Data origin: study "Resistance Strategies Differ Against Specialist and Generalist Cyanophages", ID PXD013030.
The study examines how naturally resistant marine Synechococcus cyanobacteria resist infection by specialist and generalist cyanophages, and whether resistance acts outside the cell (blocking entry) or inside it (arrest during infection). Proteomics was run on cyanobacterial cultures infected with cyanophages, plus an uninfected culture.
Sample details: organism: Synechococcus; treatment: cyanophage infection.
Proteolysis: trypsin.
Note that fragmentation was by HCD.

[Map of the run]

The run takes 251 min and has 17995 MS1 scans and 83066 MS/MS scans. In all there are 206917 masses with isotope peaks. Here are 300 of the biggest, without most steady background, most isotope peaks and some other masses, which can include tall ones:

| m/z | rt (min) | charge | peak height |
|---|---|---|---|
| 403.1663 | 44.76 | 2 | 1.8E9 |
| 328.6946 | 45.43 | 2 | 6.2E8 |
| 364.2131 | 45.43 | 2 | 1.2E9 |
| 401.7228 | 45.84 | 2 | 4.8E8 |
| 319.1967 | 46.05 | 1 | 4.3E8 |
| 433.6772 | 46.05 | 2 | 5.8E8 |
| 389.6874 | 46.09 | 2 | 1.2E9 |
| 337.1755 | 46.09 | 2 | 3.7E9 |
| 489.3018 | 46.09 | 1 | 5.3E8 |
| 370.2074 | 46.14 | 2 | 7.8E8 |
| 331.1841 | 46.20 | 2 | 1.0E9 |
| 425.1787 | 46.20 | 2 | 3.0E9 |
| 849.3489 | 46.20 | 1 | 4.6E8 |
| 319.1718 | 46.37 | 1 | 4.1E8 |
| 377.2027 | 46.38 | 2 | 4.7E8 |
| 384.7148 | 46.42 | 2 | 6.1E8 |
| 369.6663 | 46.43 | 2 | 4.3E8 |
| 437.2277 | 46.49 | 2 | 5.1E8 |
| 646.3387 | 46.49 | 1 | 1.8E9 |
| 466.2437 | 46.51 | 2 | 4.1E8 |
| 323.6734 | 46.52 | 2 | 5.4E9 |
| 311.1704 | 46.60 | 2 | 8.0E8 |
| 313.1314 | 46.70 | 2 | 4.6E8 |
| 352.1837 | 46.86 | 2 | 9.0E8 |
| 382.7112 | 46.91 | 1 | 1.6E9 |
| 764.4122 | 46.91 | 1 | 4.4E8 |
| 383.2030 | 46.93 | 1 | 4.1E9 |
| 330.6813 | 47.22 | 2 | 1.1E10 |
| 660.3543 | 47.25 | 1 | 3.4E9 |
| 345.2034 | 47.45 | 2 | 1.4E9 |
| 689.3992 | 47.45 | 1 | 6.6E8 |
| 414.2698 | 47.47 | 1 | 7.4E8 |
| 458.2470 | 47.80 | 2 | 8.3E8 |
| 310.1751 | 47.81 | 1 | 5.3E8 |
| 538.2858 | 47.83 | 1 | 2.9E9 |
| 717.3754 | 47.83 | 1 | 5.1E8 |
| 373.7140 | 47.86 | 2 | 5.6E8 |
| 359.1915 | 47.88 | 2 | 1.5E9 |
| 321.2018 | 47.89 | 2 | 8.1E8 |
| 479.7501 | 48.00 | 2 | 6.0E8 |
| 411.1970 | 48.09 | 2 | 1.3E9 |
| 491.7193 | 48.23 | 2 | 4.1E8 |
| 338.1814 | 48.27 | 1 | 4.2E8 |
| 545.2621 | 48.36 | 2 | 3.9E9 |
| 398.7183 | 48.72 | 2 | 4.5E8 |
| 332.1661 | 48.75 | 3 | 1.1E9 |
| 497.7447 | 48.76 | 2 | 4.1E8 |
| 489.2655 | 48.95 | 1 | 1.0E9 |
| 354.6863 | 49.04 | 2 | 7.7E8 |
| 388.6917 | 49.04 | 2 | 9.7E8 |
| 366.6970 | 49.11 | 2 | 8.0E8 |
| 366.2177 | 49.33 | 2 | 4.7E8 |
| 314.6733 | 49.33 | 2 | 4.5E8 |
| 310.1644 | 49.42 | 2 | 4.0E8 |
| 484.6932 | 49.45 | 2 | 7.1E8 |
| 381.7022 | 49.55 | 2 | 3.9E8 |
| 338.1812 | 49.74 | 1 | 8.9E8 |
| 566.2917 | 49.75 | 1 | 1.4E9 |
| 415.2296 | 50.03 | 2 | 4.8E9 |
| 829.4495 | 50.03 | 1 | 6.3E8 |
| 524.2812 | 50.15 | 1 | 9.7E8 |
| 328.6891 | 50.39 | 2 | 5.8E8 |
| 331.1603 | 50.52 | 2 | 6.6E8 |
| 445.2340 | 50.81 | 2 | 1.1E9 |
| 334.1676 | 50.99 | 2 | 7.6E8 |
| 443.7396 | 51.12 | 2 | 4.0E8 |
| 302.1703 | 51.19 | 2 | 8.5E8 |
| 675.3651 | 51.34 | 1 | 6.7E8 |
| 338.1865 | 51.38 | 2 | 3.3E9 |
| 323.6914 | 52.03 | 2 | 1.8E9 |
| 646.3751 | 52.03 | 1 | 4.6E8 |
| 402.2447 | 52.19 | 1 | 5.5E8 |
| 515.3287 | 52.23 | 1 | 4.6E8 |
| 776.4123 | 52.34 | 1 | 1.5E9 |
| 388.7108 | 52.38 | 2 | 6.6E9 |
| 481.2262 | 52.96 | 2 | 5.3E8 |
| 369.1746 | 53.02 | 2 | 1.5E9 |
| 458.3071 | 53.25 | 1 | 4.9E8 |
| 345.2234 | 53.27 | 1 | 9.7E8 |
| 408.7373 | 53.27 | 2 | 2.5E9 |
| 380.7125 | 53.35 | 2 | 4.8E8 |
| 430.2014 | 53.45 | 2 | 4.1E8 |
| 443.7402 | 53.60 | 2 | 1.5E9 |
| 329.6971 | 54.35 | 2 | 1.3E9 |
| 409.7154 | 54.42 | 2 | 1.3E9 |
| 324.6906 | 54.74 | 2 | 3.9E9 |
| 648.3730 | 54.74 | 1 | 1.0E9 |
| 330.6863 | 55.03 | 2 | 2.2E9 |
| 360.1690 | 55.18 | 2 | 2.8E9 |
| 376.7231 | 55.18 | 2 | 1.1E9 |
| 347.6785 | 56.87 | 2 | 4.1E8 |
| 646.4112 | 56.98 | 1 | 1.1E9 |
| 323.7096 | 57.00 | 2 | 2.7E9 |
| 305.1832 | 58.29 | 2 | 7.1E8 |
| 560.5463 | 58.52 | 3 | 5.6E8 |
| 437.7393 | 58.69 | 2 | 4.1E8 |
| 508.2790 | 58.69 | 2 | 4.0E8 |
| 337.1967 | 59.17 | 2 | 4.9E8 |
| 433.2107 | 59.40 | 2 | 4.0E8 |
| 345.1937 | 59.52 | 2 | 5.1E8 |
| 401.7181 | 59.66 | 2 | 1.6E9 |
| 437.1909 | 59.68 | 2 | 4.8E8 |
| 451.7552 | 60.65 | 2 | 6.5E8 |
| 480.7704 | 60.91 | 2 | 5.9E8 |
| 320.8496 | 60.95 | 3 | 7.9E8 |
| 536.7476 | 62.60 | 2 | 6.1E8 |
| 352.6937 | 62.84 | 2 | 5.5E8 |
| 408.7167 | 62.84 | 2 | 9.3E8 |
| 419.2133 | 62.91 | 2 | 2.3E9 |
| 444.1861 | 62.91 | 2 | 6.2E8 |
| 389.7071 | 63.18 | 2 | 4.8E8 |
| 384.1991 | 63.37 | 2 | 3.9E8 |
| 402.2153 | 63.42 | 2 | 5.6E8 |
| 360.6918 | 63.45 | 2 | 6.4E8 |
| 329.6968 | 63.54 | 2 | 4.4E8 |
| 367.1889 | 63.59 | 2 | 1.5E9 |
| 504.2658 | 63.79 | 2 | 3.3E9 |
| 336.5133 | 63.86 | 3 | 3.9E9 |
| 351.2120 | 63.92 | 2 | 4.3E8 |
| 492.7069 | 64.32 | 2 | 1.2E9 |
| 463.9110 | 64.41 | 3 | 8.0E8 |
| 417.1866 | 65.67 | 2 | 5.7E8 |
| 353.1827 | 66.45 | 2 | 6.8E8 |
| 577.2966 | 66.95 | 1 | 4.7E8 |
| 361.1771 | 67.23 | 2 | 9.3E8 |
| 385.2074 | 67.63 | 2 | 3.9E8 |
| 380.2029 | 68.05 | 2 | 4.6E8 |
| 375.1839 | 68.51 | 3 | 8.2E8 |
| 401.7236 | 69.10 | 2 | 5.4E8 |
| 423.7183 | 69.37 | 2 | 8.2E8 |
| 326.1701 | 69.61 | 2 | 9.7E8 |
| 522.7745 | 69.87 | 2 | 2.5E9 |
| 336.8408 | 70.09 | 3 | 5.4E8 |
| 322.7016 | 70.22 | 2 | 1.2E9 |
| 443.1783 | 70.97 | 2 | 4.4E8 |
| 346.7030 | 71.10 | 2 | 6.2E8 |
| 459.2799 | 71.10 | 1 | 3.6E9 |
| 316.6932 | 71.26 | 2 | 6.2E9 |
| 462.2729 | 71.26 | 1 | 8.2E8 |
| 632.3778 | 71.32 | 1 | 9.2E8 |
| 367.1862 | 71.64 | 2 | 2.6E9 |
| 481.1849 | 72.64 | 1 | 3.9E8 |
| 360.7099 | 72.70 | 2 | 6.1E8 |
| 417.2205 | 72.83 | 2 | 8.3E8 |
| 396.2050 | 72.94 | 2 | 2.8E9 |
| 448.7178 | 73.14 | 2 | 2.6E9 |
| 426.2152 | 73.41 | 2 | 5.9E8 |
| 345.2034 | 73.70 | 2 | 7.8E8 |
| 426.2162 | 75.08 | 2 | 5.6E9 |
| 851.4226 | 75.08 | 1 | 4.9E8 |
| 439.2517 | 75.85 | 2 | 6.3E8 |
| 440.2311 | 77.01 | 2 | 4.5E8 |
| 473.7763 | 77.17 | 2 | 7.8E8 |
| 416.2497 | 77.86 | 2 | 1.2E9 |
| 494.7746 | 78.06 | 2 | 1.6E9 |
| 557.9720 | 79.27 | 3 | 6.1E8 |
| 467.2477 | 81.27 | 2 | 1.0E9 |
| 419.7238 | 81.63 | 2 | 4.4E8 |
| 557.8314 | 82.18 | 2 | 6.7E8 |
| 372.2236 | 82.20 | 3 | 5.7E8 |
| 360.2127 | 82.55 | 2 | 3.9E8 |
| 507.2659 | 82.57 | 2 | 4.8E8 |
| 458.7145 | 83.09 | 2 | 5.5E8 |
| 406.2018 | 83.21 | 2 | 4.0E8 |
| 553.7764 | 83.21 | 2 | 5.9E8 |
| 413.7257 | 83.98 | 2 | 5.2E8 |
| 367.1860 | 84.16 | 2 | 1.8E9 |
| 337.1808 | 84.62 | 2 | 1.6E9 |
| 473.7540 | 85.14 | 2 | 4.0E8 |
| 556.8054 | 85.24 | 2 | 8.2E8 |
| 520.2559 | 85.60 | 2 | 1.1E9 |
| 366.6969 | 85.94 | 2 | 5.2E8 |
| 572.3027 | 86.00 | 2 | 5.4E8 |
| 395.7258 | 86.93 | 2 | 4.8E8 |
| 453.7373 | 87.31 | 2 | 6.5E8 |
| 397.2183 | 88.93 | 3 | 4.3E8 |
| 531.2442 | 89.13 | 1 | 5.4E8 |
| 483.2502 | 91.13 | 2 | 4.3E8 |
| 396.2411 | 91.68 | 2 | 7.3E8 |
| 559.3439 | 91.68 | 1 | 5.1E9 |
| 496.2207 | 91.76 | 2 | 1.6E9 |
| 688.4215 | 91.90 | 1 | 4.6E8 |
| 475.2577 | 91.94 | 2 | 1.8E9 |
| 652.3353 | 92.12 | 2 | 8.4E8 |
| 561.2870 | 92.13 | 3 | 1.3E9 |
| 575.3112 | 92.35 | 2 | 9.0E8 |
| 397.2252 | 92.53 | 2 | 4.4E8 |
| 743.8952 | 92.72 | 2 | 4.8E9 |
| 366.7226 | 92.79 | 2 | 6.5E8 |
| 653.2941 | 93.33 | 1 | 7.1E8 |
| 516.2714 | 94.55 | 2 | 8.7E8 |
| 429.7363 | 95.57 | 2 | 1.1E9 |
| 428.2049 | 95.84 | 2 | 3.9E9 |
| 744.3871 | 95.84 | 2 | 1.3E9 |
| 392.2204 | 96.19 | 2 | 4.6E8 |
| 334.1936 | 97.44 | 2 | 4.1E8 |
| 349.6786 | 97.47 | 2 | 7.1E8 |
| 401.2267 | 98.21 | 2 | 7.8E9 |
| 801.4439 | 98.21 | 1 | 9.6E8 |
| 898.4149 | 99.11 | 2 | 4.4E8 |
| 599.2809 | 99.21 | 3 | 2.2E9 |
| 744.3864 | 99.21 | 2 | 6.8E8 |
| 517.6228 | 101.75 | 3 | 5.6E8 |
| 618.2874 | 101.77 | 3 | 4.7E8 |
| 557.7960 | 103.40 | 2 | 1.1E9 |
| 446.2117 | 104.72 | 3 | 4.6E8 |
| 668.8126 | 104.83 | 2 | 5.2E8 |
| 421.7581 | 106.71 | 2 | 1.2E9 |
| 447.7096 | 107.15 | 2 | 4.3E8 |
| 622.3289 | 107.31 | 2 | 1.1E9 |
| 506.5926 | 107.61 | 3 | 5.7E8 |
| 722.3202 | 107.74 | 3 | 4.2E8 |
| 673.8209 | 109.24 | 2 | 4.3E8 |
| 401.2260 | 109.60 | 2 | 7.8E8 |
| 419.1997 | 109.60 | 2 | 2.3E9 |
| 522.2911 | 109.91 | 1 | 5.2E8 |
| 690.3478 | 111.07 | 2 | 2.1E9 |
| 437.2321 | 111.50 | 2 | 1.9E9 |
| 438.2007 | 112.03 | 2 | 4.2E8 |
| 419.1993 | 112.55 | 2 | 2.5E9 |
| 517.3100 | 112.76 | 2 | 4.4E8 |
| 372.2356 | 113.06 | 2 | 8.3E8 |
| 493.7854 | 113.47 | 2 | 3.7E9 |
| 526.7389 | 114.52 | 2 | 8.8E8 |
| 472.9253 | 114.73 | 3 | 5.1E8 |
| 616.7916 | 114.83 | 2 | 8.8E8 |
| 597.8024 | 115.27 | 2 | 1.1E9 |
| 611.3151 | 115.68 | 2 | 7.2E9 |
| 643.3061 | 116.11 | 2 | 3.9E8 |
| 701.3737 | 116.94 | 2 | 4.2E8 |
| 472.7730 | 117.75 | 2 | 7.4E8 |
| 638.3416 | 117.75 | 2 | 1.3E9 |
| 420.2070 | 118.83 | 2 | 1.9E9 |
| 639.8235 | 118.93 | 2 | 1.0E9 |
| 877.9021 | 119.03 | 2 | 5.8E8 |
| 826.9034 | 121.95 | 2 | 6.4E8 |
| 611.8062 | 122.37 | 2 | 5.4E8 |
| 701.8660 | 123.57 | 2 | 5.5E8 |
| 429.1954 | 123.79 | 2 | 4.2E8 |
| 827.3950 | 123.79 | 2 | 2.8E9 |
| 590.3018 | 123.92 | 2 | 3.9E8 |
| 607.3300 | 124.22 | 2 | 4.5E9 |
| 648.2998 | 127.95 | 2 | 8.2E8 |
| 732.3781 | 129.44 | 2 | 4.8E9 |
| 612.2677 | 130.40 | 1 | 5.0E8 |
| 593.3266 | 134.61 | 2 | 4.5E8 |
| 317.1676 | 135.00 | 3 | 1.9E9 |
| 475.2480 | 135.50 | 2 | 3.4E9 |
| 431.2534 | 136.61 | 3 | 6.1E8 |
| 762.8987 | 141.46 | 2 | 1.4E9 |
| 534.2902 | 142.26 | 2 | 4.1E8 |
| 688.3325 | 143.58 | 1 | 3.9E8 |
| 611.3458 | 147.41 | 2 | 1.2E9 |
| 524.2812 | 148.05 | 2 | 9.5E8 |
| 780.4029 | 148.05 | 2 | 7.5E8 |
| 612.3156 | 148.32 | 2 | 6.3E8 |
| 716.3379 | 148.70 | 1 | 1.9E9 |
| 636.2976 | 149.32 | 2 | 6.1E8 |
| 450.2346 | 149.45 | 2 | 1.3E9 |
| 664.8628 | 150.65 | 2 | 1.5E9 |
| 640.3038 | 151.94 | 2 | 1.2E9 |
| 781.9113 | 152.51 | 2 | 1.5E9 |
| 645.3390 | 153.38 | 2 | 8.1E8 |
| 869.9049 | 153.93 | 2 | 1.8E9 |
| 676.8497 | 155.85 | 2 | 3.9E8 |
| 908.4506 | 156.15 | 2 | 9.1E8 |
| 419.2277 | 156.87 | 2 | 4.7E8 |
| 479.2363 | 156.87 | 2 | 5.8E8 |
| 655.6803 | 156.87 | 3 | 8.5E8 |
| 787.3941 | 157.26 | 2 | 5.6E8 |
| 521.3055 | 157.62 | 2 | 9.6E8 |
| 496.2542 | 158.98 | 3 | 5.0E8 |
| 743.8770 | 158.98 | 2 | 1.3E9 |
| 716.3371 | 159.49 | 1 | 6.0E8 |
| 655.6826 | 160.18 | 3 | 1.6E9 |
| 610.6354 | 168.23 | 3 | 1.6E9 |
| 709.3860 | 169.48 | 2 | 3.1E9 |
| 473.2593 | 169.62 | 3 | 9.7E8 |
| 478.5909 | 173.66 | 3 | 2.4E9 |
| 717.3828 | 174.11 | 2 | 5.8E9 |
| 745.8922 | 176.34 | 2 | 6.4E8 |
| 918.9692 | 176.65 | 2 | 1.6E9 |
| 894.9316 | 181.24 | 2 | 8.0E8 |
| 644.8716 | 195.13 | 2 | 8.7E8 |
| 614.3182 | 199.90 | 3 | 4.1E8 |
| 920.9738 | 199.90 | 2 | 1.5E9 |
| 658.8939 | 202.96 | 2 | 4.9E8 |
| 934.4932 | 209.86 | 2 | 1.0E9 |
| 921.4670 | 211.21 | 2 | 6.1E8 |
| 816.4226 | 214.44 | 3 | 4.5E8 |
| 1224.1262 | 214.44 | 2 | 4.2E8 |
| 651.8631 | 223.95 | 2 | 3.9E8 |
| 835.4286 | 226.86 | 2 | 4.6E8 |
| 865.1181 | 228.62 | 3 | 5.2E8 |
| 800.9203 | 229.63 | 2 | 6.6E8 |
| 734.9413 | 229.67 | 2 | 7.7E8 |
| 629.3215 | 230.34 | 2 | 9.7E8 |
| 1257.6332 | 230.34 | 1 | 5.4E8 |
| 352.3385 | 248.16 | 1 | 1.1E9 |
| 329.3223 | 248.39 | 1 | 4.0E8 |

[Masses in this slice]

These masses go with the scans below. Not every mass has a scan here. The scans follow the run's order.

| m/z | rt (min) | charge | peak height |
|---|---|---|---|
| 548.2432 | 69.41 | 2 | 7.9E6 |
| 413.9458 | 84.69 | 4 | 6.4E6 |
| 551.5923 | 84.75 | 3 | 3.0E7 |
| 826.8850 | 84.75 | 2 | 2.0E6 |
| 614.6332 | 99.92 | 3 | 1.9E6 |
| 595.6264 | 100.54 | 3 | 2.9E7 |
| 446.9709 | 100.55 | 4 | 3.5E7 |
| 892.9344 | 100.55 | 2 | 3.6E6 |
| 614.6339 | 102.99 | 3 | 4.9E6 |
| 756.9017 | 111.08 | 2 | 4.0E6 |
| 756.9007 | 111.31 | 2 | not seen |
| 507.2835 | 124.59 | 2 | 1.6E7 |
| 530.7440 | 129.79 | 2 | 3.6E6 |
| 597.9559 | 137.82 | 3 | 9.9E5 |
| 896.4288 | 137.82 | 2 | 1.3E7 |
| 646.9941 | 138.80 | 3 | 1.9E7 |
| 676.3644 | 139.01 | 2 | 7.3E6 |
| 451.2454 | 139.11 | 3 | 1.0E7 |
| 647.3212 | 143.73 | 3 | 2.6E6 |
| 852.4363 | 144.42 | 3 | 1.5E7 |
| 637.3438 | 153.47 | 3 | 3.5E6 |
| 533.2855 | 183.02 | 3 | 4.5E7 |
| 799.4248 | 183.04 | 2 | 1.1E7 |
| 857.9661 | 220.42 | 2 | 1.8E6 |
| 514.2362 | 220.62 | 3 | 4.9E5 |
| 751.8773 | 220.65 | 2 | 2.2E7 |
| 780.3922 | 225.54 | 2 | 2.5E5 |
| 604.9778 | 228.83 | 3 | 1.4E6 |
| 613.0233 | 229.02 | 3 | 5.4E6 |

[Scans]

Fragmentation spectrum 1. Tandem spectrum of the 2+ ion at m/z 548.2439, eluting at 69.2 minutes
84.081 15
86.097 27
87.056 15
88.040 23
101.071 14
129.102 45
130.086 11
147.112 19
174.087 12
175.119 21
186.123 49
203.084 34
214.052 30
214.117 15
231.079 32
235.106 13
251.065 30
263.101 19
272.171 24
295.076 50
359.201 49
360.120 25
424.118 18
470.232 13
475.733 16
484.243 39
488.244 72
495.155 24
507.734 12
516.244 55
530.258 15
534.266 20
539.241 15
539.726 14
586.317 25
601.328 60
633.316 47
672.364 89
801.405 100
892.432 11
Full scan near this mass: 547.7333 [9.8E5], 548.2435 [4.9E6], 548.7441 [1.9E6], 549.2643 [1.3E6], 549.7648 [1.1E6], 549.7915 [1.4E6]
Peptide candidates:
* M[Oxidation]M[Oxidation]EAIESPR (0.99)
Peak annotations: 175.119 [y1], 272.171 [y2], 359.201 [y3], 488.244 [y4], 601.328 [y5], 672.364 [y6], 801.405 [y7], 295.076 [b2], 424.118 [b3], 495.155 [b4], 470.232 [y4-H2O], 231.079 [b2-CH4SO], 360.120 [b3-CH4SO], 516.244 [p-CH4SO++], 539.241 [p-H2O++], 539.726 [p-NH3++], 86.097 [imm. L/I]

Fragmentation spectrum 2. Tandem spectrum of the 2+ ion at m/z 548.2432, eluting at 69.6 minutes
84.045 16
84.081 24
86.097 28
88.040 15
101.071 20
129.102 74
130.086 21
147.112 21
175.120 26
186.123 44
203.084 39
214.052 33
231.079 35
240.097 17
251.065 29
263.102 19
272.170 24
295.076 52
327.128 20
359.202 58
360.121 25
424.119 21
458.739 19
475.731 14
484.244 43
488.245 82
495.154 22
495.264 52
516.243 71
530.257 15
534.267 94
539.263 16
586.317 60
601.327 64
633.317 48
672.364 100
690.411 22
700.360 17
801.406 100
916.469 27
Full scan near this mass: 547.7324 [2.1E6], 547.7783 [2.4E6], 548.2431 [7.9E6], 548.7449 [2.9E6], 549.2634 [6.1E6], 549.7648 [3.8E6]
The same precursor as scan 1 and at about the same time. Shared peaks include scan 1's b4, y1, y2, y3, y4, y5, y6 and y7.
Peptide candidates:
* M[Oxidation]M[Oxidation]EAIESPR (0.99)
Peak annotations: 175.120 [y1], 272.170 [y2], 359.202 [y3], 488.245 [y4], 601.327 [y5], 672.364 [y6], 801.406 [y7], 295.076 [b2], 424.119 [b3], 495.154 [b4], 231.079 [b2-CH4SO], 360.121 [b3-CH4SO], 516.243 [p-CH4SO++], 84.045 [imm. E-H2O], 86.097 [imm. L/I]

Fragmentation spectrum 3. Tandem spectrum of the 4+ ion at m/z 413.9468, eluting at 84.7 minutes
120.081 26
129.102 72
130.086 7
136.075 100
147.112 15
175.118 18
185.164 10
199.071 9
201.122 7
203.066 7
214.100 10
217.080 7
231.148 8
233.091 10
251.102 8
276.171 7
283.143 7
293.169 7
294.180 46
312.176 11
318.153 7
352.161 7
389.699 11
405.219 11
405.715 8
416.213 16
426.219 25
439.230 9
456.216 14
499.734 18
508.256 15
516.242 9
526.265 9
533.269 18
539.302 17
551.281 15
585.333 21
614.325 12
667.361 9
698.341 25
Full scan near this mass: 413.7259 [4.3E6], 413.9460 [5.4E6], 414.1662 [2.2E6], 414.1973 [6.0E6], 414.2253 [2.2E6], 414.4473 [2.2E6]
Peptide candidates:
* KYFSESDEQINHR (0.99)
Peak annotations: 175.118 [y1], 312.176 [y2], 426.219 [y3], 539.302 [y4], 667.361 [y5], 456.216 [y7++], 499.734 [y8++], 439.230 [b3], 526.265 [b4], 389.699 [y6-H2O++], 508.256 [b4-H2O], 199.071 [internal SE-H2O], 203.066 [internal SD], 217.080 [internal SE], 120.081 [imm. F], 136.075 [imm. Y]

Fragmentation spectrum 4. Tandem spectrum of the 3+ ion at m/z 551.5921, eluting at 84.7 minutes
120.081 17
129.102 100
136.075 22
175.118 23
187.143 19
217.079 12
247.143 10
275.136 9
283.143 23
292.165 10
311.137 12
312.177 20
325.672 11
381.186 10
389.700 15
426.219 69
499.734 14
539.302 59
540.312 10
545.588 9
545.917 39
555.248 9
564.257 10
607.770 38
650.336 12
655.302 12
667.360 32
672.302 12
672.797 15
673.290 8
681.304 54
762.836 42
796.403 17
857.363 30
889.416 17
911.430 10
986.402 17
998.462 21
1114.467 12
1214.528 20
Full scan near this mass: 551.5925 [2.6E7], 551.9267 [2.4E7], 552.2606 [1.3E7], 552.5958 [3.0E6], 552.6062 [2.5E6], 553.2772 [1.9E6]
Same neutral mass as scan 3, at another charge and at about the same time. Shared peaks include that scan's y1, y2, y3, y4, y5 and y8++.
Peptide candidates:
* KYFSESDEQINHR (0.99)
Peak annotations: 175.118 [y1], 312.177 [y2], 426.219 [y3], 539.302 [y4], 667.360 [y5], 796.403 [y6], 911.430 [y7], 998.462 [y8], 499.734 [y8++], 564.257 [y9++], 1214.528 [y10], 607.770 [y10++], 681.304 [y11++], 762.836 [y12++], 292.165 [b2], 655.302 [b5], 857.363 [b7], 986.402 [b8], 1114.467 [b9], 650.336 [y5-NH3], 325.672 [y5-NH3++], 389.700 [y6-H2O++], 555.248 [y9-H2O++], 672.302 [y11-H2O++], 672.797 [y11-NH3++], 275.136 [b2-NH3], 545.588 [p-H2O+++], 545.917 [p-NH3+++], 217.079 [internal SE], 283.143 [internal YF-CO], 311.137 [internal YF], 120.081 [imm. F], 136.075 [imm. Y]

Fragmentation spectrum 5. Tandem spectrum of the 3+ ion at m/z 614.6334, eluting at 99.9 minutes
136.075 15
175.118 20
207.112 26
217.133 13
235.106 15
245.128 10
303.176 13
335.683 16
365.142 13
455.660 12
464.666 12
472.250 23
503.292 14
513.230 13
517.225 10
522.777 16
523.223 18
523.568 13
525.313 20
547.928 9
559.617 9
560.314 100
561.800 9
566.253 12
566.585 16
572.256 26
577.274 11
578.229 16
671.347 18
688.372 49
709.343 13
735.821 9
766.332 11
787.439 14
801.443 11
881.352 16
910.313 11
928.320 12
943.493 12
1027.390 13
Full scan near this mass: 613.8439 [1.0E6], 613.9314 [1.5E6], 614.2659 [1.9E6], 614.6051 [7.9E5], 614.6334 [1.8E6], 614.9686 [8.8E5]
Peptide candidates:
* LSSHLQQNIH[Carbamidomethyl]DYSSR (0.25)
* LSSHLQQNIHD[Carbamidomethyl]YSSR (0.05)
* anything else (0.70)
Peak annotations, assuming the first: 175.118 [y1], 709.343 [y11++], 547.928 [y13+++], 245.128 [y2-NH3], 136.075 [imm. Y]

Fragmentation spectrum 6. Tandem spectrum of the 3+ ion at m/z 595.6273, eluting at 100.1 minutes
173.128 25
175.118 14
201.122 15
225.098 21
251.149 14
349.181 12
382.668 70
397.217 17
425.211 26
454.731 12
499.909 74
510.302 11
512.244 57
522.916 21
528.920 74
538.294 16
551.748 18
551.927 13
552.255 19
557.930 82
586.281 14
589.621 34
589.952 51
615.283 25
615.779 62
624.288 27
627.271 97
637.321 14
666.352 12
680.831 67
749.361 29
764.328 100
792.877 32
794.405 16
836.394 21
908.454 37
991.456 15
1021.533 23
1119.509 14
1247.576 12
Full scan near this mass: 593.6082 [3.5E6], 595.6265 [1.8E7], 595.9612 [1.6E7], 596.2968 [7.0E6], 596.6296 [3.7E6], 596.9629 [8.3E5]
Peptide candidates:
* LSSHLQQNIHDYSSR (0.99)
Peak annotations: 175.118 [y1], 349.181 [y3], 512.244 [y4], 627.271 [y5], 764.328 [y6], 382.668 [y6++], 991.456 [y8], 1119.509 [y9], 1247.576 [y10], 624.288 [y10++], 680.831 [y11++], 749.361 [y12++], 499.909 [y12+++], 792.877 [y13++], 528.920 [y13+++], 836.394 [y14++], 557.930 [y14+++], 201.122 [b2], 425.211 [b4], 538.294 [b5], 666.352 [b6], 794.405 [b7], 908.454 [b8], 454.731 [b8++], 1021.533 [b9], 637.321 [b11++], 551.748 [y9-NH3++], 615.283 [y10-H2O++], 615.779 [y10-NH3++], 173.128 [a2], 397.217 [a4], 510.302 [a5], 589.621 [p-H2O+++], 589.952 [p-NH3+++], 225.098 [internal SH], 251.149 [internal HL], 552.255 [y9-NH3++ M+1]

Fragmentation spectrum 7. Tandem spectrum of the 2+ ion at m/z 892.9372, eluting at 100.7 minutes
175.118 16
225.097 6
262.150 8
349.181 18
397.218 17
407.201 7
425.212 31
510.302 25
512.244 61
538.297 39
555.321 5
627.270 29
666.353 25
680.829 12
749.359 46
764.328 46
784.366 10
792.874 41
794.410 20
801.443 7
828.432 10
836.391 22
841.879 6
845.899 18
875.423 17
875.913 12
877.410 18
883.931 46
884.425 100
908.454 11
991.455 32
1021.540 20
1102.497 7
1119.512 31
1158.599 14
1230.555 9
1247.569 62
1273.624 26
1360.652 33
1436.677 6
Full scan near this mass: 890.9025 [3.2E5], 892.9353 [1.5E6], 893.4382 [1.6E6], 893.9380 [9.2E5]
The same neutral mass as scan 6, in a different charge state. Shared peaks include scan 6's y6, y8, y9, y10, y11++, y12++, y13++ and y14++.
Peptide candidates:
* LSSHLQQNIHDYSSR (0.99)
Peak annotations: 175.118 [y1], 262.150 [y2], 349.181 [y3], 512.244 [y4], 627.270 [y5], 764.328 [y6], 877.410 [y7], 991.455 [y8], 1119.512 [y9], 1247.569 [y10], 1360.652 [y11], 680.829 [y11++], 749.359 [y12++], 792.874 [y13++], 836.391 [y14++], 425.212 [b4], 538.297 [b5], 666.353 [b6], 794.410 [b7], 908.454 [b8], 1021.540 [b9], 1158.599 [b10], 1273.624 [b11], 1436.677 [b12], 784.366 [y13-NH3++], 407.201 [b4-H2O], 397.218 [a4], 510.302 [a5], 883.931 [p-H2O++], 884.425 [p-NH3++], 225.097 [internal SH]

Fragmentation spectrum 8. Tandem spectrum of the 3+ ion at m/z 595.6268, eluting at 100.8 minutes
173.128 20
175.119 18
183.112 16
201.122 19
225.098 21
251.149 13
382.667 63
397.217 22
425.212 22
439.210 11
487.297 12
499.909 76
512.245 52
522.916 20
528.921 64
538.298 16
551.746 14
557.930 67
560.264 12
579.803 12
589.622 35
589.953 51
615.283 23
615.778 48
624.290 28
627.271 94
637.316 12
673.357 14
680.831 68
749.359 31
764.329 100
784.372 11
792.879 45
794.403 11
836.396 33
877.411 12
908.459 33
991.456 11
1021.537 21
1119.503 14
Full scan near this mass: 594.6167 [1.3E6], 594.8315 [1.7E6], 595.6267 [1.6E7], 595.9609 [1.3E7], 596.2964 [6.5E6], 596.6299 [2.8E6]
Same neutral mass as scan 7, in a different charge state and at about the same time. The peaks in common include scan 7's y6, y7, y8, y9, y11++, y12++, y13++ and y14++.
Peptide candidates:
* LSSHLQQNIHDYSSR (0.99)
Peak annotations: 175.119 [y1], 512.245 [y4], 627.271 [y5], 764.329 [y6], 382.667 [y6++], 877.411 [y7], 439.210 [y7++], 991.456 [y8], 1119.503 [y9], 560.264 [y9++], 624.290 [y10++], 680.831 [y11++], 749.359 [y12++], 499.909 [y12+++], 792.879 [y13++], 528.921 [y13+++], 836.396 [y14++], 557.930 [y14+++], 201.122 [b2], 425.212 [b4], 538.298 [b5], 794.403 [b7], 908.459 [b8], 1021.537 [b9], 579.803 [b10++], 637.316 [b11++], 551.746 [y9-NH3++], 615.283 [y10-H2O++], 615.778 [y10-NH3++], 784.372 [y13-NH3++], 183.112 [b2-H2O], 173.128 [a2], 397.217 [a4], 589.622 [p-H2O+++], 589.953 [p-NH3+++], 225.098 [internal SH], 251.149 [internal HL]

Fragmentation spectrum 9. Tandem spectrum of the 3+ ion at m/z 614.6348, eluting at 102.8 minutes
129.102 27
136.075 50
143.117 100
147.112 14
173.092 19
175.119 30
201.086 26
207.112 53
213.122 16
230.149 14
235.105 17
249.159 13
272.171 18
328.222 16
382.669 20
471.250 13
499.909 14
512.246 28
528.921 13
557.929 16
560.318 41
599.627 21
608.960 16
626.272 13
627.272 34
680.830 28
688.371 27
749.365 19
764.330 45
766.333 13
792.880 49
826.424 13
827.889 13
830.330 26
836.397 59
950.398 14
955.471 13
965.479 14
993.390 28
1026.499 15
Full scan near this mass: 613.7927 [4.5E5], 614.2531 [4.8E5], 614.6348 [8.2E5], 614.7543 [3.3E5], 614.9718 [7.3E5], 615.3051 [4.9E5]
Against scan 6, this peptide measures about 57.02 Da heavier. Recurring here: that scan's y6++, y11++, y12++, y12+++, y13++, y13+++, y14++ and y14+++. Moved by the same mass: scan 6's b8 to 965.479.
Peptide candidates:
* [Carbamidomethyl]-LSSHLQQNIHDYSSR (0.80)
* anything else (0.20)
Peak annotations: 175.119 [y1], 512.246 [y4], 627.272 [y5], 764.330 [y6], 382.669 [y6++], 680.830 [y11++], 749.365 [y12++], 499.909 [y12+++], 792.880 [y13++], 528.921 [y13+++], 836.397 [y14++], 557.929 [y14+++], 965.479 [b8], 143.117 [a1], 230.149 [a2], 608.960 [p-NH3+++], 136.075 [imm. Y]

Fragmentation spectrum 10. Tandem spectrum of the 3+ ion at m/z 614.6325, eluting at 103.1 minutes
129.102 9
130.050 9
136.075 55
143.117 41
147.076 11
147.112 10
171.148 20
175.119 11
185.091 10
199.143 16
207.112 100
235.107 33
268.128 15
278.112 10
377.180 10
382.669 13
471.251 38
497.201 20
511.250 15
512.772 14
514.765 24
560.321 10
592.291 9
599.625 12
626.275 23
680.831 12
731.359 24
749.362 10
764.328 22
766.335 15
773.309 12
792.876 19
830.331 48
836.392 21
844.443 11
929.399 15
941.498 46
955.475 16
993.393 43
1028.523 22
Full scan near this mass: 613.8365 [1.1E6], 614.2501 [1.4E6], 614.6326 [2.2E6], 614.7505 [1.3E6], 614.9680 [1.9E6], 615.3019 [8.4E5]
Peptide candidates:
* [Carbamidomethyl]-LSSHLQQNIHDYSSR (0.35)
* anything else (0.65)
Peak annotations: 175.119 [y1], 764.328 [y6], 382.669 [y6++], 680.831 [y11++], 749.362 [y12++], 792.876 [y13++], 836.392 [y14++], 143.117 [a1], 136.075 [imm. Y]

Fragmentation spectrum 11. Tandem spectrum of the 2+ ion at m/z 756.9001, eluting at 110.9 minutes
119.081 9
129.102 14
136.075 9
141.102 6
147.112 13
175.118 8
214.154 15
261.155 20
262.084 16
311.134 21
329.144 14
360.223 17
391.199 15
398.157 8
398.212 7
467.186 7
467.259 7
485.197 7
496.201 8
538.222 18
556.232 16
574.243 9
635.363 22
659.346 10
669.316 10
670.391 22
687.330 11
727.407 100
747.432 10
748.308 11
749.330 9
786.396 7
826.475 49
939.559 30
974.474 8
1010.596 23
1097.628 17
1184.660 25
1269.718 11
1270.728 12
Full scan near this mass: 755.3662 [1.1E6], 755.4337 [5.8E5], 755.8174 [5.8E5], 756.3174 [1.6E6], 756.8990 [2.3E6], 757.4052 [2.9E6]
Peptide candidates:
* EAQSSALVGPNVVNK (0.99)
Peak annotations: 147.112 [y1], 261.155 [y2], 360.223 [y3], 670.391 [y6], 727.407 [y7], 826.475 [y8], 939.559 [y9], 1010.596 [y10], 1097.628 [y11], 1184.660 [y12], 329.144 [b3], 574.243 [b6], 687.330 [b7], 786.396 [b8], 129.102 [y1-H2O], 311.134 [b3-H2O], 485.197 [b5-H2O], 556.232 [b6-H2O], 669.316 [b7-H2O]

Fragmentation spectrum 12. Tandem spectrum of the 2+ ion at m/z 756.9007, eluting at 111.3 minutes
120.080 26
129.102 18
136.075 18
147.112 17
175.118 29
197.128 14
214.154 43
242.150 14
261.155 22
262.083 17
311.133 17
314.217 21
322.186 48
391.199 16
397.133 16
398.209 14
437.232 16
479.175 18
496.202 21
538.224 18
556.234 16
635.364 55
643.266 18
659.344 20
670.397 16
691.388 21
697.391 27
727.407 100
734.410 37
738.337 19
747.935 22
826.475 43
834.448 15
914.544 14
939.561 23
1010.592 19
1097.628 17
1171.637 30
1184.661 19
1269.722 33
The same precursor as scan 11 and at about the same time. The peaks in common include scan 11's y1, y2, y7, y8, y9, y10, y11 and y12.
Peptide candidates:
* EAQSSALVGPNVVNK (0.99)
Peak annotations: 147.112 [y1], 261.155 [y2], 727.407 [y7], 826.475 [y8], 939.561 [y9], 1010.592 [y10], 1097.628 [y11], 1184.661 [y12], 129.102 [y1-H2O], 311.133 [b3-H2O], 556.234 [b6-H2O]

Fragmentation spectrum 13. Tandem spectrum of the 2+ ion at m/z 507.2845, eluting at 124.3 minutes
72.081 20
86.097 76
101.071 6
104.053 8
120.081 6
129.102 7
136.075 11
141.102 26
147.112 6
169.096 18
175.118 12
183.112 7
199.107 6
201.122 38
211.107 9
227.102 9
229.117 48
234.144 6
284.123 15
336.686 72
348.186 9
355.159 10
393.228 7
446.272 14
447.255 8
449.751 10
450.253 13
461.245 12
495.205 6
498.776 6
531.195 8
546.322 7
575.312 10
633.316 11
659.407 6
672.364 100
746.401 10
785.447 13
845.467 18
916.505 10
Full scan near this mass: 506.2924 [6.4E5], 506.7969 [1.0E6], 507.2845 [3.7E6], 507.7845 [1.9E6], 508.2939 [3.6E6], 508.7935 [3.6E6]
Peptide candidates:
* EVIPEALSR (0.80)
* EVIPEAISR (0.10)
Peak annotations, assuming the first: 175.118 [y1], 446.272 [y4], 575.312 [y5], 672.364 [y6], 336.686 [y6++], 785.447 [y7], 393.228 [y7++], 229.117 [b2], 211.107 [b2-H2O], 201.122 [a2], 199.107 [internal PE-CO], 227.102 [internal PE], 72.081 [imm. V], 86.097 [imm. L/I]

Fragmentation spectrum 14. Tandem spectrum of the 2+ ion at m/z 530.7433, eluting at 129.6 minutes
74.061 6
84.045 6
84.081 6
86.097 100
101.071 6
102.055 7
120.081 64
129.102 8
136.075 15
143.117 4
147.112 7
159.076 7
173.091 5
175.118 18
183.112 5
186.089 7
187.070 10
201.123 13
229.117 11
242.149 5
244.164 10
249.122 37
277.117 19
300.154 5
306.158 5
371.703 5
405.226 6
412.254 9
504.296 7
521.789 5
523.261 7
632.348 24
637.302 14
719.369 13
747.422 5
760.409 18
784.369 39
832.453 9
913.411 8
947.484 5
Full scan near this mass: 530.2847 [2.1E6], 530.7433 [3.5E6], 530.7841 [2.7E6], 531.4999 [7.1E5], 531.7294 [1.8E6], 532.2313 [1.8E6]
Peptide candidates:
* FEFNNAYR (0.99)
Peak annotations: 175.118 [y1], 523.261 [y4], 637.302 [y5], 784.369 [y6], 913.411 [y7], 277.117 [b2], 249.122 [a2], 84.045 [imm. E-H2O], 102.055 [imm. E], 120.081 [imm. F], 136.075 [imm. Y]

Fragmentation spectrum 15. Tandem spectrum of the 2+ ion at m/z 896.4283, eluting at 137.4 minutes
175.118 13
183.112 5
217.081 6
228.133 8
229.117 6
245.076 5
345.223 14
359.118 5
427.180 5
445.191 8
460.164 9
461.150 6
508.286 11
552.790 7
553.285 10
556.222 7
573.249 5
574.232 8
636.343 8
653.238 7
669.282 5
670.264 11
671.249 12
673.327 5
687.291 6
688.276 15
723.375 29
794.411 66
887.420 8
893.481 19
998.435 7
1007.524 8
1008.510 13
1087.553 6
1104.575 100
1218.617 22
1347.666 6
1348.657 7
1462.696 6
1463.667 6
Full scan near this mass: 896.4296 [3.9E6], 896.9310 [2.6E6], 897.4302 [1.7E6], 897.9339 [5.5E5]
Peptide candidates:
* LN[Deamidated]TDENPNVASQYGIR (0.95)
Peak annotations: 175.118 [y1], 345.223 [y3], 508.286 [y4], 636.343 [y5], 723.375 [y6], 794.411 [y7], 893.481 [y8], 1007.524 [y9], 1104.575 [y10], 552.790 [y10++], 1218.617 [y11], 1347.666 [y12], 1462.696 [y13], 229.117 [b2], 445.191 [b4], 574.232 [b5], 688.276 [b6], 998.435 [b9], 1087.553 [y10-NH3], 427.180 [b4-H2O], 556.222 [b5-H2O], 670.264 [b6-H2O], 671.249 [b6-NH3], 887.420 [p-H2O++], 217.081 [internal N[Deamidated]T], 245.076 [internal DE], 359.118 [internal DEN], 460.164 [internal TDEN], 461.150 [internal N[Deamidated]TDE], 1348.657 [y12 M+1]

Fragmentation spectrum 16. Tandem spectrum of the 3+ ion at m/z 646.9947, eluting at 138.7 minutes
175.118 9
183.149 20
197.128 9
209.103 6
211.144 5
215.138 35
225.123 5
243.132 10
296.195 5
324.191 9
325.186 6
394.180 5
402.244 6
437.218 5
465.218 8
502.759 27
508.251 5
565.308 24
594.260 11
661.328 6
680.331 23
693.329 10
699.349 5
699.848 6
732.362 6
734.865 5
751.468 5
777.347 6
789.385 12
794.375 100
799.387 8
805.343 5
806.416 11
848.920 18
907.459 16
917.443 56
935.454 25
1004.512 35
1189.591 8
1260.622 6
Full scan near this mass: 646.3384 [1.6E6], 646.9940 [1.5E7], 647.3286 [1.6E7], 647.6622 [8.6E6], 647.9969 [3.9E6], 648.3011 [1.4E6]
Peptide candidates:
* ELVEAHAGQPLNDYNLR (0.99)
Peak annotations: 175.118 [y1], 402.244 [y3], 565.308 [y4], 680.331 [y5], 794.375 [y6], 907.459 [y7], 1004.512 [y8], 502.759 [y8++], 1189.591 [y10], 1260.622 [y11], 699.349 [y12++], 734.865 [y13++], 799.387 [y14++], 848.920 [y15++], 243.132 [b2], 935.454 [b9], 777.347 [y6-NH3], 225.123 [b2-H2O], 324.191 [b3-H2O], 661.328 [b6-H2O], 732.362 [b7-H2O], 789.385 [b8-H2O], 917.443 [b9-H2O], 215.138 [a2], 183.149 [internal PL-CO], 209.103 [internal AH], 211.144 [internal PL], 325.186 [internal PLN], 394.180 [internal HAGQ], 699.848 [y12++ M+1]

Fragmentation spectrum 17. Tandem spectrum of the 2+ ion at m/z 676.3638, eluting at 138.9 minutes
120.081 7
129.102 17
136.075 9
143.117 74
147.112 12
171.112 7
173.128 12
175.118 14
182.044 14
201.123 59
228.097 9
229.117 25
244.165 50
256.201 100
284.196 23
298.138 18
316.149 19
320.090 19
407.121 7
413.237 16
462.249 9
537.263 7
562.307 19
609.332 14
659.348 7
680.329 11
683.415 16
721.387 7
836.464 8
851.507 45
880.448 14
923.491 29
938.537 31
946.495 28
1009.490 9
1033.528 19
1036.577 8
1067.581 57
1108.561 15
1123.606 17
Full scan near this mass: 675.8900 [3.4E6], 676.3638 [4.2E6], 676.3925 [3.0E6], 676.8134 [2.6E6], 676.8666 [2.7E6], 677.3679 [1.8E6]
Peptide candidates:
* DLSLSNIHEVPK (0.99)
Peak annotations: 147.112 [y1], 244.165 [y2], 609.332 [y5], 836.464 [y7], 923.491 [y8], 462.249 [y8++], 1036.577 [y9], 1123.606 [y10], 562.307 [y10++], 229.117 [b2], 316.149 [b3], 880.448 [b8], 1009.490 [b9], 1108.561 [b10], 129.102 [y1-H2O], 298.138 [b3-H2O], 201.123 [a2]

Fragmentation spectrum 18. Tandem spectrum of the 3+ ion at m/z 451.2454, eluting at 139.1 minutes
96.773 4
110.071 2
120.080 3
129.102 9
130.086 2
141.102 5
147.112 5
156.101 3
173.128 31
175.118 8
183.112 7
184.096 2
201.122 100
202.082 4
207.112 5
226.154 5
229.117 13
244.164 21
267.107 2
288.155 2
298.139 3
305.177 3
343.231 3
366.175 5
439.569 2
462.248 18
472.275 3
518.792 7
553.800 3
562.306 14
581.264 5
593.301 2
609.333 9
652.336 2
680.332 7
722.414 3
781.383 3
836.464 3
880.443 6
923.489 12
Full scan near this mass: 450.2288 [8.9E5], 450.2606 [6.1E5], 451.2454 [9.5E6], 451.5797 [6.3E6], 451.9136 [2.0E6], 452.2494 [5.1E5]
Same neutral mass as scan 17, in a different charge state and at about the same time. The peaks in common include scan 17's b8, y1, y2, y5, y7, y8, y8++ and y10++.
Peptide candidates:
* DLSLSNIHEVPK (0.99)
Peak annotations: 147.112 [y1], 244.164 [y2], 343.231 [y3], 472.275 [y4], 609.333 [y5], 722.414 [y6], 836.464 [y7], 923.489 [y8], 462.248 [y8++], 518.792 [y9++], 562.306 [y10++], 229.117 [b2], 880.443 [b8], 129.102 [y1-H2O], 130.086 [y1-NH3], 226.154 [y2-H2O], 298.139 [b3-H2O], 201.122 [a2], 288.155 [a3], 202.082 [internal SN], 267.107 [internal HE], 366.175 [internal HEV], 110.071 [imm. H]

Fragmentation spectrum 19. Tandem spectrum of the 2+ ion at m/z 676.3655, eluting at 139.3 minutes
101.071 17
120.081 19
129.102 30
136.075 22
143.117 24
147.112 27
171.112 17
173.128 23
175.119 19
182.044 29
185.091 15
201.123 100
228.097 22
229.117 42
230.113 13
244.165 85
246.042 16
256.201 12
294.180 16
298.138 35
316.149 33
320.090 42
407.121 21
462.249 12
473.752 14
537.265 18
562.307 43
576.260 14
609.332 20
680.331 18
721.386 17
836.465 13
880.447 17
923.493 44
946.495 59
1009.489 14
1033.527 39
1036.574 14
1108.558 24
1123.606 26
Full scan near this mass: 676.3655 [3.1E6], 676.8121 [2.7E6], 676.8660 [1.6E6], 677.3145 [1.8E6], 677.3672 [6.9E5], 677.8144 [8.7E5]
Same neutral mass as scan 18, in a different charge state and at about the same time. Recurring here: scan 18's b8, y1, y2, y5, y7, y8, y8++ and y10++.
Peptide candidates:
* DLSLSNIHEVPK (0.99)
Peak annotations: 147.112 [y1], 244.165 [y2], 609.332 [y5], 836.465 [y7], 923.493 [y8], 462.249 [y8++], 1036.574 [y9], 1123.606 [y10], 562.307 [y10++], 229.117 [b2], 316.149 [b3], 880.447 [b8], 1009.489 [b9], 1108.558 [b10], 129.102 [y1-H2O], 298.138 [b3-H2O], 201.123 [a2]

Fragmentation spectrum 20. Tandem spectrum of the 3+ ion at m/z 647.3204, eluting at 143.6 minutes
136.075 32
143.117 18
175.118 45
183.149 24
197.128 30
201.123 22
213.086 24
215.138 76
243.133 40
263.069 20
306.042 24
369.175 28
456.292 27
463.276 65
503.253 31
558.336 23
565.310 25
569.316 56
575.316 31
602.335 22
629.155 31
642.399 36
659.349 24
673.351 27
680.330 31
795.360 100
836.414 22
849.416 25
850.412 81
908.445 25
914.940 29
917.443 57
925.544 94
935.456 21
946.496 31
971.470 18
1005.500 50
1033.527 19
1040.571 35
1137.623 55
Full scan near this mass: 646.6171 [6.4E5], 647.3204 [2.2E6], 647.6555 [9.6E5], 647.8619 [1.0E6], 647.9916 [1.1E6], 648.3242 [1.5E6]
Compared with scan 16, the neutral mass is about 0.98 Da heavier. Recurring here: scan 16's b2, b9, y1, y4 and y5. Shifted by that mass, divided by the ion's charge: scan 16's y6 to 795.360, y7 to 908.445, y8 to 1005.500, y8++ to 503.253, y15++ to 849.416.
Peptide candidates:
* ELVEAHAGQPLN[Deamidated]DYNLR (0.90)
Peak annotations: 175.118 [y1], 565.310 [y4], 680.330 [y5], 795.360 [y6], 908.445 [y7], 1005.500 [y8], 503.253 [y8++], 849.416 [y15++], 243.133 [b2], 935.456 [b9], 917.443 [b9-H2O], 215.138 [a2], 136.075 [imm. Y]

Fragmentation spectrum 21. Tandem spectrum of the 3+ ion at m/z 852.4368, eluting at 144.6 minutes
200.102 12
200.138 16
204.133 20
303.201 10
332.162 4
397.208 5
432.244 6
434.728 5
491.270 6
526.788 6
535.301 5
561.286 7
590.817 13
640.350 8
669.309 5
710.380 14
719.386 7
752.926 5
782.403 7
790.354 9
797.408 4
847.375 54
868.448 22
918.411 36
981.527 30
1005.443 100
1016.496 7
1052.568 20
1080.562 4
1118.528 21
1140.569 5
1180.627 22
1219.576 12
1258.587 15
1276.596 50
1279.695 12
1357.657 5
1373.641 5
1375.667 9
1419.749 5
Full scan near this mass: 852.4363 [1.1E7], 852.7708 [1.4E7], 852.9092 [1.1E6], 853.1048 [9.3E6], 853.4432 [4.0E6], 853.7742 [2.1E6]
Peptide candidates:
* AKPIADSNAIAQVGTISAGNDEEVGK (0.99)
Peak annotations: 204.133 [y2], 303.201 [y3], 432.244 [y4], 561.286 [y5], 790.354 [y7], 847.375 [y8], 918.411 [y9], 1005.443 [y10], 1118.528 [y11], 1219.576 [y12], 1276.596 [y13], 1375.667 [y14], 200.138 [b2], 797.408 [b8], 868.448 [b9], 434.728 [b9++], 981.527 [b10], 491.270 [b10++], 1052.568 [b11], 526.788 [b11++], 1180.627 [b12], 590.817 [b12++], 1279.695 [b13], 640.350 [b13++], 719.386 [b15++], 1258.587 [y13-H2O], 1357.657 [y14-H2O], 1419.749 [b15-H2O], 710.380 [b15-H2O++], 200.102 [internal AQ], 397.208 [internal PIAD]

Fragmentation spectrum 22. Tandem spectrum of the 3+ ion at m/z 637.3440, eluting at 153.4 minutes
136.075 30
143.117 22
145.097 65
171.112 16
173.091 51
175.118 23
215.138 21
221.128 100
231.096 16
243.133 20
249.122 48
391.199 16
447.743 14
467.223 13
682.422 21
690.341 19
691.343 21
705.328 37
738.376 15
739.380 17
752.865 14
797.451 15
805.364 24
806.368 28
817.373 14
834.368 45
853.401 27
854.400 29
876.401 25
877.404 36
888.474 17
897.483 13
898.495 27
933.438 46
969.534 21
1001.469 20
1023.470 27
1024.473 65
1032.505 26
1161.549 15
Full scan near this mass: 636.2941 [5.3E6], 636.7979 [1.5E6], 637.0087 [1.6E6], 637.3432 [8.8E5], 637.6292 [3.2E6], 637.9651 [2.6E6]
Peptide candidates:
* ELKDHGFLATDVRPITP with an M+1 precursor (0.90)
Peak annotations: 682.422 [y6], 797.451 [y7], 898.495 [y8], 969.534 [y9], 243.133 [b2], 897.483 [b16++], 888.474 [b16-H2O++], 215.138 [a2]

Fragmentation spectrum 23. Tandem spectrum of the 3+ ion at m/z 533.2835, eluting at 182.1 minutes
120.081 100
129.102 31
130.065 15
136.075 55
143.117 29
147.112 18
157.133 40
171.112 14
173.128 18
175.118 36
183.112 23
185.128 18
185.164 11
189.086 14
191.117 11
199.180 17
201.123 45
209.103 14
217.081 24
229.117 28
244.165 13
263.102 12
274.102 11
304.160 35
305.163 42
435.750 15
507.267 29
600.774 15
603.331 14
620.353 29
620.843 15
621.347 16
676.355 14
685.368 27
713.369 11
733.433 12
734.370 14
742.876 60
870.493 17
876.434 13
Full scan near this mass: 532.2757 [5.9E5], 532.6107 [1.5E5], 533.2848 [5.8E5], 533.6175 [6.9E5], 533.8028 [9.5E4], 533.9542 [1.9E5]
Peptide candidates:
* LDELEQHLLGFQR (0.99)
Peak annotations: 175.118 [y1], 507.267 [y4], 620.353 [y5], 733.433 [y6], 870.493 [y7], 435.750 [y7++], 620.843 [y10++], 685.368 [y11++], 742.876 [y12++], 229.117 [b2], 603.331 [y5-NH3], 676.355 [y11-H2O++], 734.370 [y12-NH3++], 201.123 [a2], 143.117 [internal LG-CO], 171.112 [internal LG], 120.081 [imm. F], 621.347 [y10++ M+1]

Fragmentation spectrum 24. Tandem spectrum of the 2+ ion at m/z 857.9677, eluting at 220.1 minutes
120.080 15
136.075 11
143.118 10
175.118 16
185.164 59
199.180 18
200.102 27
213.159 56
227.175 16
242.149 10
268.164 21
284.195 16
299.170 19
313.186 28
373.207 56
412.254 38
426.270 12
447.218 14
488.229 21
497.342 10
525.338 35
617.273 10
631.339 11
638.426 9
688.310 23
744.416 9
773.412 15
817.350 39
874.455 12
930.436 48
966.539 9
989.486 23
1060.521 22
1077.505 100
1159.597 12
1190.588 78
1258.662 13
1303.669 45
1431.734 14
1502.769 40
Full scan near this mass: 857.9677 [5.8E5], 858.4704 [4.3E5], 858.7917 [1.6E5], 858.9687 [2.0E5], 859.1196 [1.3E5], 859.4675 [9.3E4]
Peptide candidates:
* IVAQLLFLEAEDPEK (0.99)
Peak annotations: 373.207 [y3], 488.229 [y4], 617.273 [y5], 688.310 [y6], 817.350 [y7], 930.436 [y8], 1077.505 [y9], 1190.588 [y10], 1303.669 [y11], 1431.734 [y12], 1502.769 [y13], 213.159 [b2], 284.195 [b3], 412.254 [b4], 525.338 [b5], 638.426 [b6], 185.164 [a2], 497.342 [a5], 199.180 [internal LL-CO], 200.102 [internal AQ], 227.175 [internal LL], 242.149 [internal QL], 299.170 [internal VAQ], 313.186 [internal AQL], 426.270 [internal AQLL], 120.080 [imm. F]

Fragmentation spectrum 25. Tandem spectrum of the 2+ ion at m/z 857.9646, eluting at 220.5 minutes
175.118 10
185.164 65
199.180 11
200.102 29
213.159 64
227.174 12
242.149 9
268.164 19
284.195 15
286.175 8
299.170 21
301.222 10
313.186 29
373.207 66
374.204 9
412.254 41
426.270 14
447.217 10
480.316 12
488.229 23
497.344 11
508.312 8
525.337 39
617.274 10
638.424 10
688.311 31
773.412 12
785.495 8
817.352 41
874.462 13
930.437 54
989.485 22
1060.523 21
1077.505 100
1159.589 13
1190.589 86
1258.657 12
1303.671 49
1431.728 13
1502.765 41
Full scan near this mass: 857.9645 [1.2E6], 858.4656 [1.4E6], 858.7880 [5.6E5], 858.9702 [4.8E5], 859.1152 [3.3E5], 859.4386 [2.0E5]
The same precursor as scan 24 and at about the same time. Shared peaks include scan 24's y6, y7, y8, y9, y10, y11, y12 and y13.
Peptide candidates:
* IVAQLLFLEAEDPEK (0.99)
Peak annotations: 373.207 [y3], 488.229 [y4], 617.274 [y5], 688.311 [y6], 817.352 [y7], 930.437 [y8], 1077.505 [y9], 1190.589 [y10], 1303.671 [y11], 1431.728 [y12], 1502.765 [y13], 213.159 [b2], 284.195 [b3], 412.254 [b4], 525.337 [b5], 638.424 [b6], 785.495 [b7], 508.312 [b5-NH3], 185.164 [a2], 497.344 [a5], 199.180 [internal LL-CO], 200.102 [internal AQ], 227.174 [internal LL], 242.149 [internal QL], 299.170 [internal VAQ], 313.186 [internal AQL], 426.270 [internal AQLL]

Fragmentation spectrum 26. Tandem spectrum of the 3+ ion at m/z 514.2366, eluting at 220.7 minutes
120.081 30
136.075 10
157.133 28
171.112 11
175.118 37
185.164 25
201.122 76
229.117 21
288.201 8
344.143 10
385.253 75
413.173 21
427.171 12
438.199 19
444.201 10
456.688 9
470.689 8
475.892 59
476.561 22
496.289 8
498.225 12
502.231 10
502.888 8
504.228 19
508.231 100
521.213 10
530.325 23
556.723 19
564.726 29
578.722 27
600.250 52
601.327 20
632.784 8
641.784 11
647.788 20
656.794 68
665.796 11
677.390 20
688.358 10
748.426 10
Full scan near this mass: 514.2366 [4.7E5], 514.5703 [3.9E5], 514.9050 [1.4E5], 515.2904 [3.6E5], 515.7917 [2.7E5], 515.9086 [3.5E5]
Peptide candidates:
* DLLSAWESSEPLR with a calcium ion in place of two protons (+37.947 Da); the site is not settled (0.90)
Peak annotations: 175.118 [y1], 288.201 [y2], 385.253 [y3], 601.327 [y5], 688.358 [y6], 521.213 [y8++], 600.250 [y10++], 656.794 [y11++], 438.199 [y11+++], 475.892 [y12+++], 229.117 [b2], 496.289 [y4-H2O], 647.788 [y11-H2O++], 201.122 [a2], 508.231 [p-H2O+++]

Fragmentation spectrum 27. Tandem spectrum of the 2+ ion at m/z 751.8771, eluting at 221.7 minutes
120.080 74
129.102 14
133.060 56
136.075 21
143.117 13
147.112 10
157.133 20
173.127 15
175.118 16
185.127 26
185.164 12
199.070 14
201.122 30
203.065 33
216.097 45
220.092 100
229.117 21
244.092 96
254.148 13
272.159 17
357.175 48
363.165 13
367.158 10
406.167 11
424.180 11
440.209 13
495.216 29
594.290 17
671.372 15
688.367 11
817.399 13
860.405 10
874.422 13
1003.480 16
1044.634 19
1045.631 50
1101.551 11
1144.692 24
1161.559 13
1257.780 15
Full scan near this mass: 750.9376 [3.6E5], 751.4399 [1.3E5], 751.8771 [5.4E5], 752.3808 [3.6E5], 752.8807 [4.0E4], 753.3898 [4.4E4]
Compared with scan 26, the neutral mass is about 37.95 Da lighter. The peaks in common include that scan's b2, y1 and y6.
Peptide candidates:
* DLLSAWESSEPLR (0.90)
Peak annotations: 175.118 [y1], 688.367 [y6], 817.399 [y7], 1003.480 [y8], 1161.559 [y10], 229.117 [b2], 201.122 [a2]

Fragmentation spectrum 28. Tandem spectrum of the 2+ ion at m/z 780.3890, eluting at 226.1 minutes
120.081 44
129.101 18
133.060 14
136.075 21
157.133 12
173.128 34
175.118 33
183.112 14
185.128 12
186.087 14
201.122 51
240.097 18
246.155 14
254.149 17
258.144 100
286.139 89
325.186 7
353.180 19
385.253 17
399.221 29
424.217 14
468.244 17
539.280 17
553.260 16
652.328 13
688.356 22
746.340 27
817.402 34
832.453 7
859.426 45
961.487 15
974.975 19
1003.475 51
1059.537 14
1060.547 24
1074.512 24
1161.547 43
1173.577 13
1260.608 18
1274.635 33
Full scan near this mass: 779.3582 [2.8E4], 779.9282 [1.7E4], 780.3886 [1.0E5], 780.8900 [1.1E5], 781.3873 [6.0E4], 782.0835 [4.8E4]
Peptide candidates:
* [Carbamidomethyl]-DLLSAWESSEPLR (0.45)
* D[Carbamidomethyl]LLSAWESSEPLR (0.25)
* anything else (0.30)
Peak annotations, assuming the first: 175.118 [y1], 385.253 [y3], 688.356 [y6], 817.402 [y7], 1003.475 [y8], 1074.512 [y9], 1161.547 [y10], 1274.635 [y11], 286.139 [b2], 399.221 [b3], 468.244 [b4-H2O], 539.280 [b5-H2O], 258.144 [a2], 173.128 [internal LS-CO], 183.112 [internal LS-H2O], 201.122 [internal LS]

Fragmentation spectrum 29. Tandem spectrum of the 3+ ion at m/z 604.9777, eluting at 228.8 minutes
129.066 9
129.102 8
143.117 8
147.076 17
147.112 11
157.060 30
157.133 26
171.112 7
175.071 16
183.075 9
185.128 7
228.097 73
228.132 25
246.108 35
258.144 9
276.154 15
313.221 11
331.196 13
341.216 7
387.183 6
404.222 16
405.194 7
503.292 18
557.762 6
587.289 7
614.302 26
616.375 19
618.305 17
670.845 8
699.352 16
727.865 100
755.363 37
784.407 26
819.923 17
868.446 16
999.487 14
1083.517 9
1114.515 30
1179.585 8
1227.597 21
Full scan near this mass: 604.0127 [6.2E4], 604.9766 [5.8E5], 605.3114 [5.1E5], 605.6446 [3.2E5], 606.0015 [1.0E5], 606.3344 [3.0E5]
Peptide candidates:
* SSAIGGILDMIHNVEEK (0.99)
Peak annotations: 147.112 [y1], 276.154 [y2], 405.194 [y3], 618.305 [y5], 755.363 [y6], 868.446 [y7], 999.487 [y8], 1114.515 [y9], 557.762 [y9++], 1227.597 [y10], 614.302 [y10++], 670.845 [y11++], 699.352 [y12++], 727.865 [y13++], 784.407 [y14++], 819.923 [y15++], 175.071 [b2], 246.108 [b3], 129.102 [y1-H2O], 258.144 [y2-H2O], 387.183 [y3-H2O], 157.060 [b2-H2O], 228.097 [b3-H2O], 147.076 [a2], 143.117 [internal IG-CO], 157.133 [internal AI-CO], 171.112 [internal IG], 185.128 [internal AI], 228.132 [internal IGG], 341.216 [internal IGGI]

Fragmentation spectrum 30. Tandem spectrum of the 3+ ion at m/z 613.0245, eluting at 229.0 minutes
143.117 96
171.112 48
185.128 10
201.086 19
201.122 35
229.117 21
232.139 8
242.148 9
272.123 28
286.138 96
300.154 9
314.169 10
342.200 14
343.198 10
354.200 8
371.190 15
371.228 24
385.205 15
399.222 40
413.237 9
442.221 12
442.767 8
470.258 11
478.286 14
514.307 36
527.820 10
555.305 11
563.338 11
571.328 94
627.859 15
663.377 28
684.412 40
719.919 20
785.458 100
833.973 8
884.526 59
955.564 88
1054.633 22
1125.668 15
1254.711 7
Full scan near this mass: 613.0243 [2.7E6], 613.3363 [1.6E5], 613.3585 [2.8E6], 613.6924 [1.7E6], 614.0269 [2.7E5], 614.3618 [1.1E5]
Peptide candidates:
* GIDILAEAVAVTLGPK[Carbamidomethyl]GR (0.70)
* anything else (0.30)
Peak annotations: 232.139 [y2], 514.307 [y4], 571.328 [y5], 684.412 [y6], 785.458 [y7], 884.526 [y8], 442.767 [y8++], 955.564 [y9], 478.286 [y9++], 1054.633 [y10], 527.820 [y10++], 1125.668 [y11], 563.338 [y11++], 1254.711 [y12], 627.859 [y12++], 663.377 [y13++], 719.919 [y14++], 833.973 [y16++], 171.112 [b2], 286.138 [b3], 399.222 [b4], 143.117 [a2], 371.228 [a4], 185.128 [internal LA], 201.086 [internal AE], 201.122 [internal VT], 229.117 [internal ID], 242.148 [internal AVA], 272.123 [internal AEA], 300.154 [internal EAV], 314.169 [internal LAE], 342.200 [internal IDI], 371.190 [internal AEAV], 385.205 [internal LAEA], 413.237 [internal DILA]

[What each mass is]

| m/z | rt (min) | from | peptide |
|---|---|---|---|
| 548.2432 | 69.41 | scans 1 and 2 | M[Oxidation]M[Oxidation]EAIESPR |
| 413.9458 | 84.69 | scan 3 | KYFSESDEQINHR |
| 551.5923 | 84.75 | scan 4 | KYFSESDEQINHR |
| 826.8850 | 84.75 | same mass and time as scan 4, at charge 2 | KYFSESDEQINHR |
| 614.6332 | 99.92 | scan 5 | LSSHLQQNIH[Carbamidomethyl]DYSSR (only a guess) |
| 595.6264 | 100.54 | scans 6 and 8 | LSSHLQQNIHDYSSR |
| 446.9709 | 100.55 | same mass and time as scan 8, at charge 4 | LSSHLQQNIHDYSSR |
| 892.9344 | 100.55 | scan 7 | LSSHLQQNIHDYSSR |
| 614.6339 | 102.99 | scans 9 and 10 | [Carbamidomethyl]-LSSHLQQNIHDYSSR (uncertain) |
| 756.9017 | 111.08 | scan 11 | EAQSSALVGPNVVNK |
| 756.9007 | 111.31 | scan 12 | EAQSSALVGPNVVNK |
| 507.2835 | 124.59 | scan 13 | EVIPEALSR (I or L uncertain) |
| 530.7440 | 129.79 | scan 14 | FEFNNAYR |
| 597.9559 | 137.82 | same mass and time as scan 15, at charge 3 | LN[Deamidated]TDENPNVASQYGIR |
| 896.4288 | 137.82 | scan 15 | LN[Deamidated]TDENPNVASQYGIR |
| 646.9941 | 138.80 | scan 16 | ELVEAHAGQPLNDYNLR |
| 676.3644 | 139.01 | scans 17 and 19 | DLSLSNIHEVPK |
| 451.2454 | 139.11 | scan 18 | DLSLSNIHEVPK |
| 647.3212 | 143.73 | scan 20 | ELVEAHAGQPLN[Deamidated]DYNLR |
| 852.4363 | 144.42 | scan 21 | AKPIADSNAIAQVGTISAGNDEEVGK |
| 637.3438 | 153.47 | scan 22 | ELKDHGFLATDVRPITP with an M+1 precursor |
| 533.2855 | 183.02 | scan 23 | LDELEQHLLGFQR |
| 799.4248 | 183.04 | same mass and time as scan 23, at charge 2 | LDELEQHLLGFQR |
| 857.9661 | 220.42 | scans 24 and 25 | IVAQLLFLEAEDPEK |
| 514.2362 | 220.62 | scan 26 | DLLSAWESSEPLR and a calcium ion in place of two protons (+37.947 Da), position not fixed by the fragments |
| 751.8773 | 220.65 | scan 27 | DLLSAWESSEPLR |
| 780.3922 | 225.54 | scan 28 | [Carbamidomethyl]-DLLSAWESSEPLR (only a guess) |
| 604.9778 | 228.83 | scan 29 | SSAIGGILDMIHNVEEK |
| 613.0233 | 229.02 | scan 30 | GIDILAEAVAVTLGPK[Carbamidomethyl]GR (uncertain) |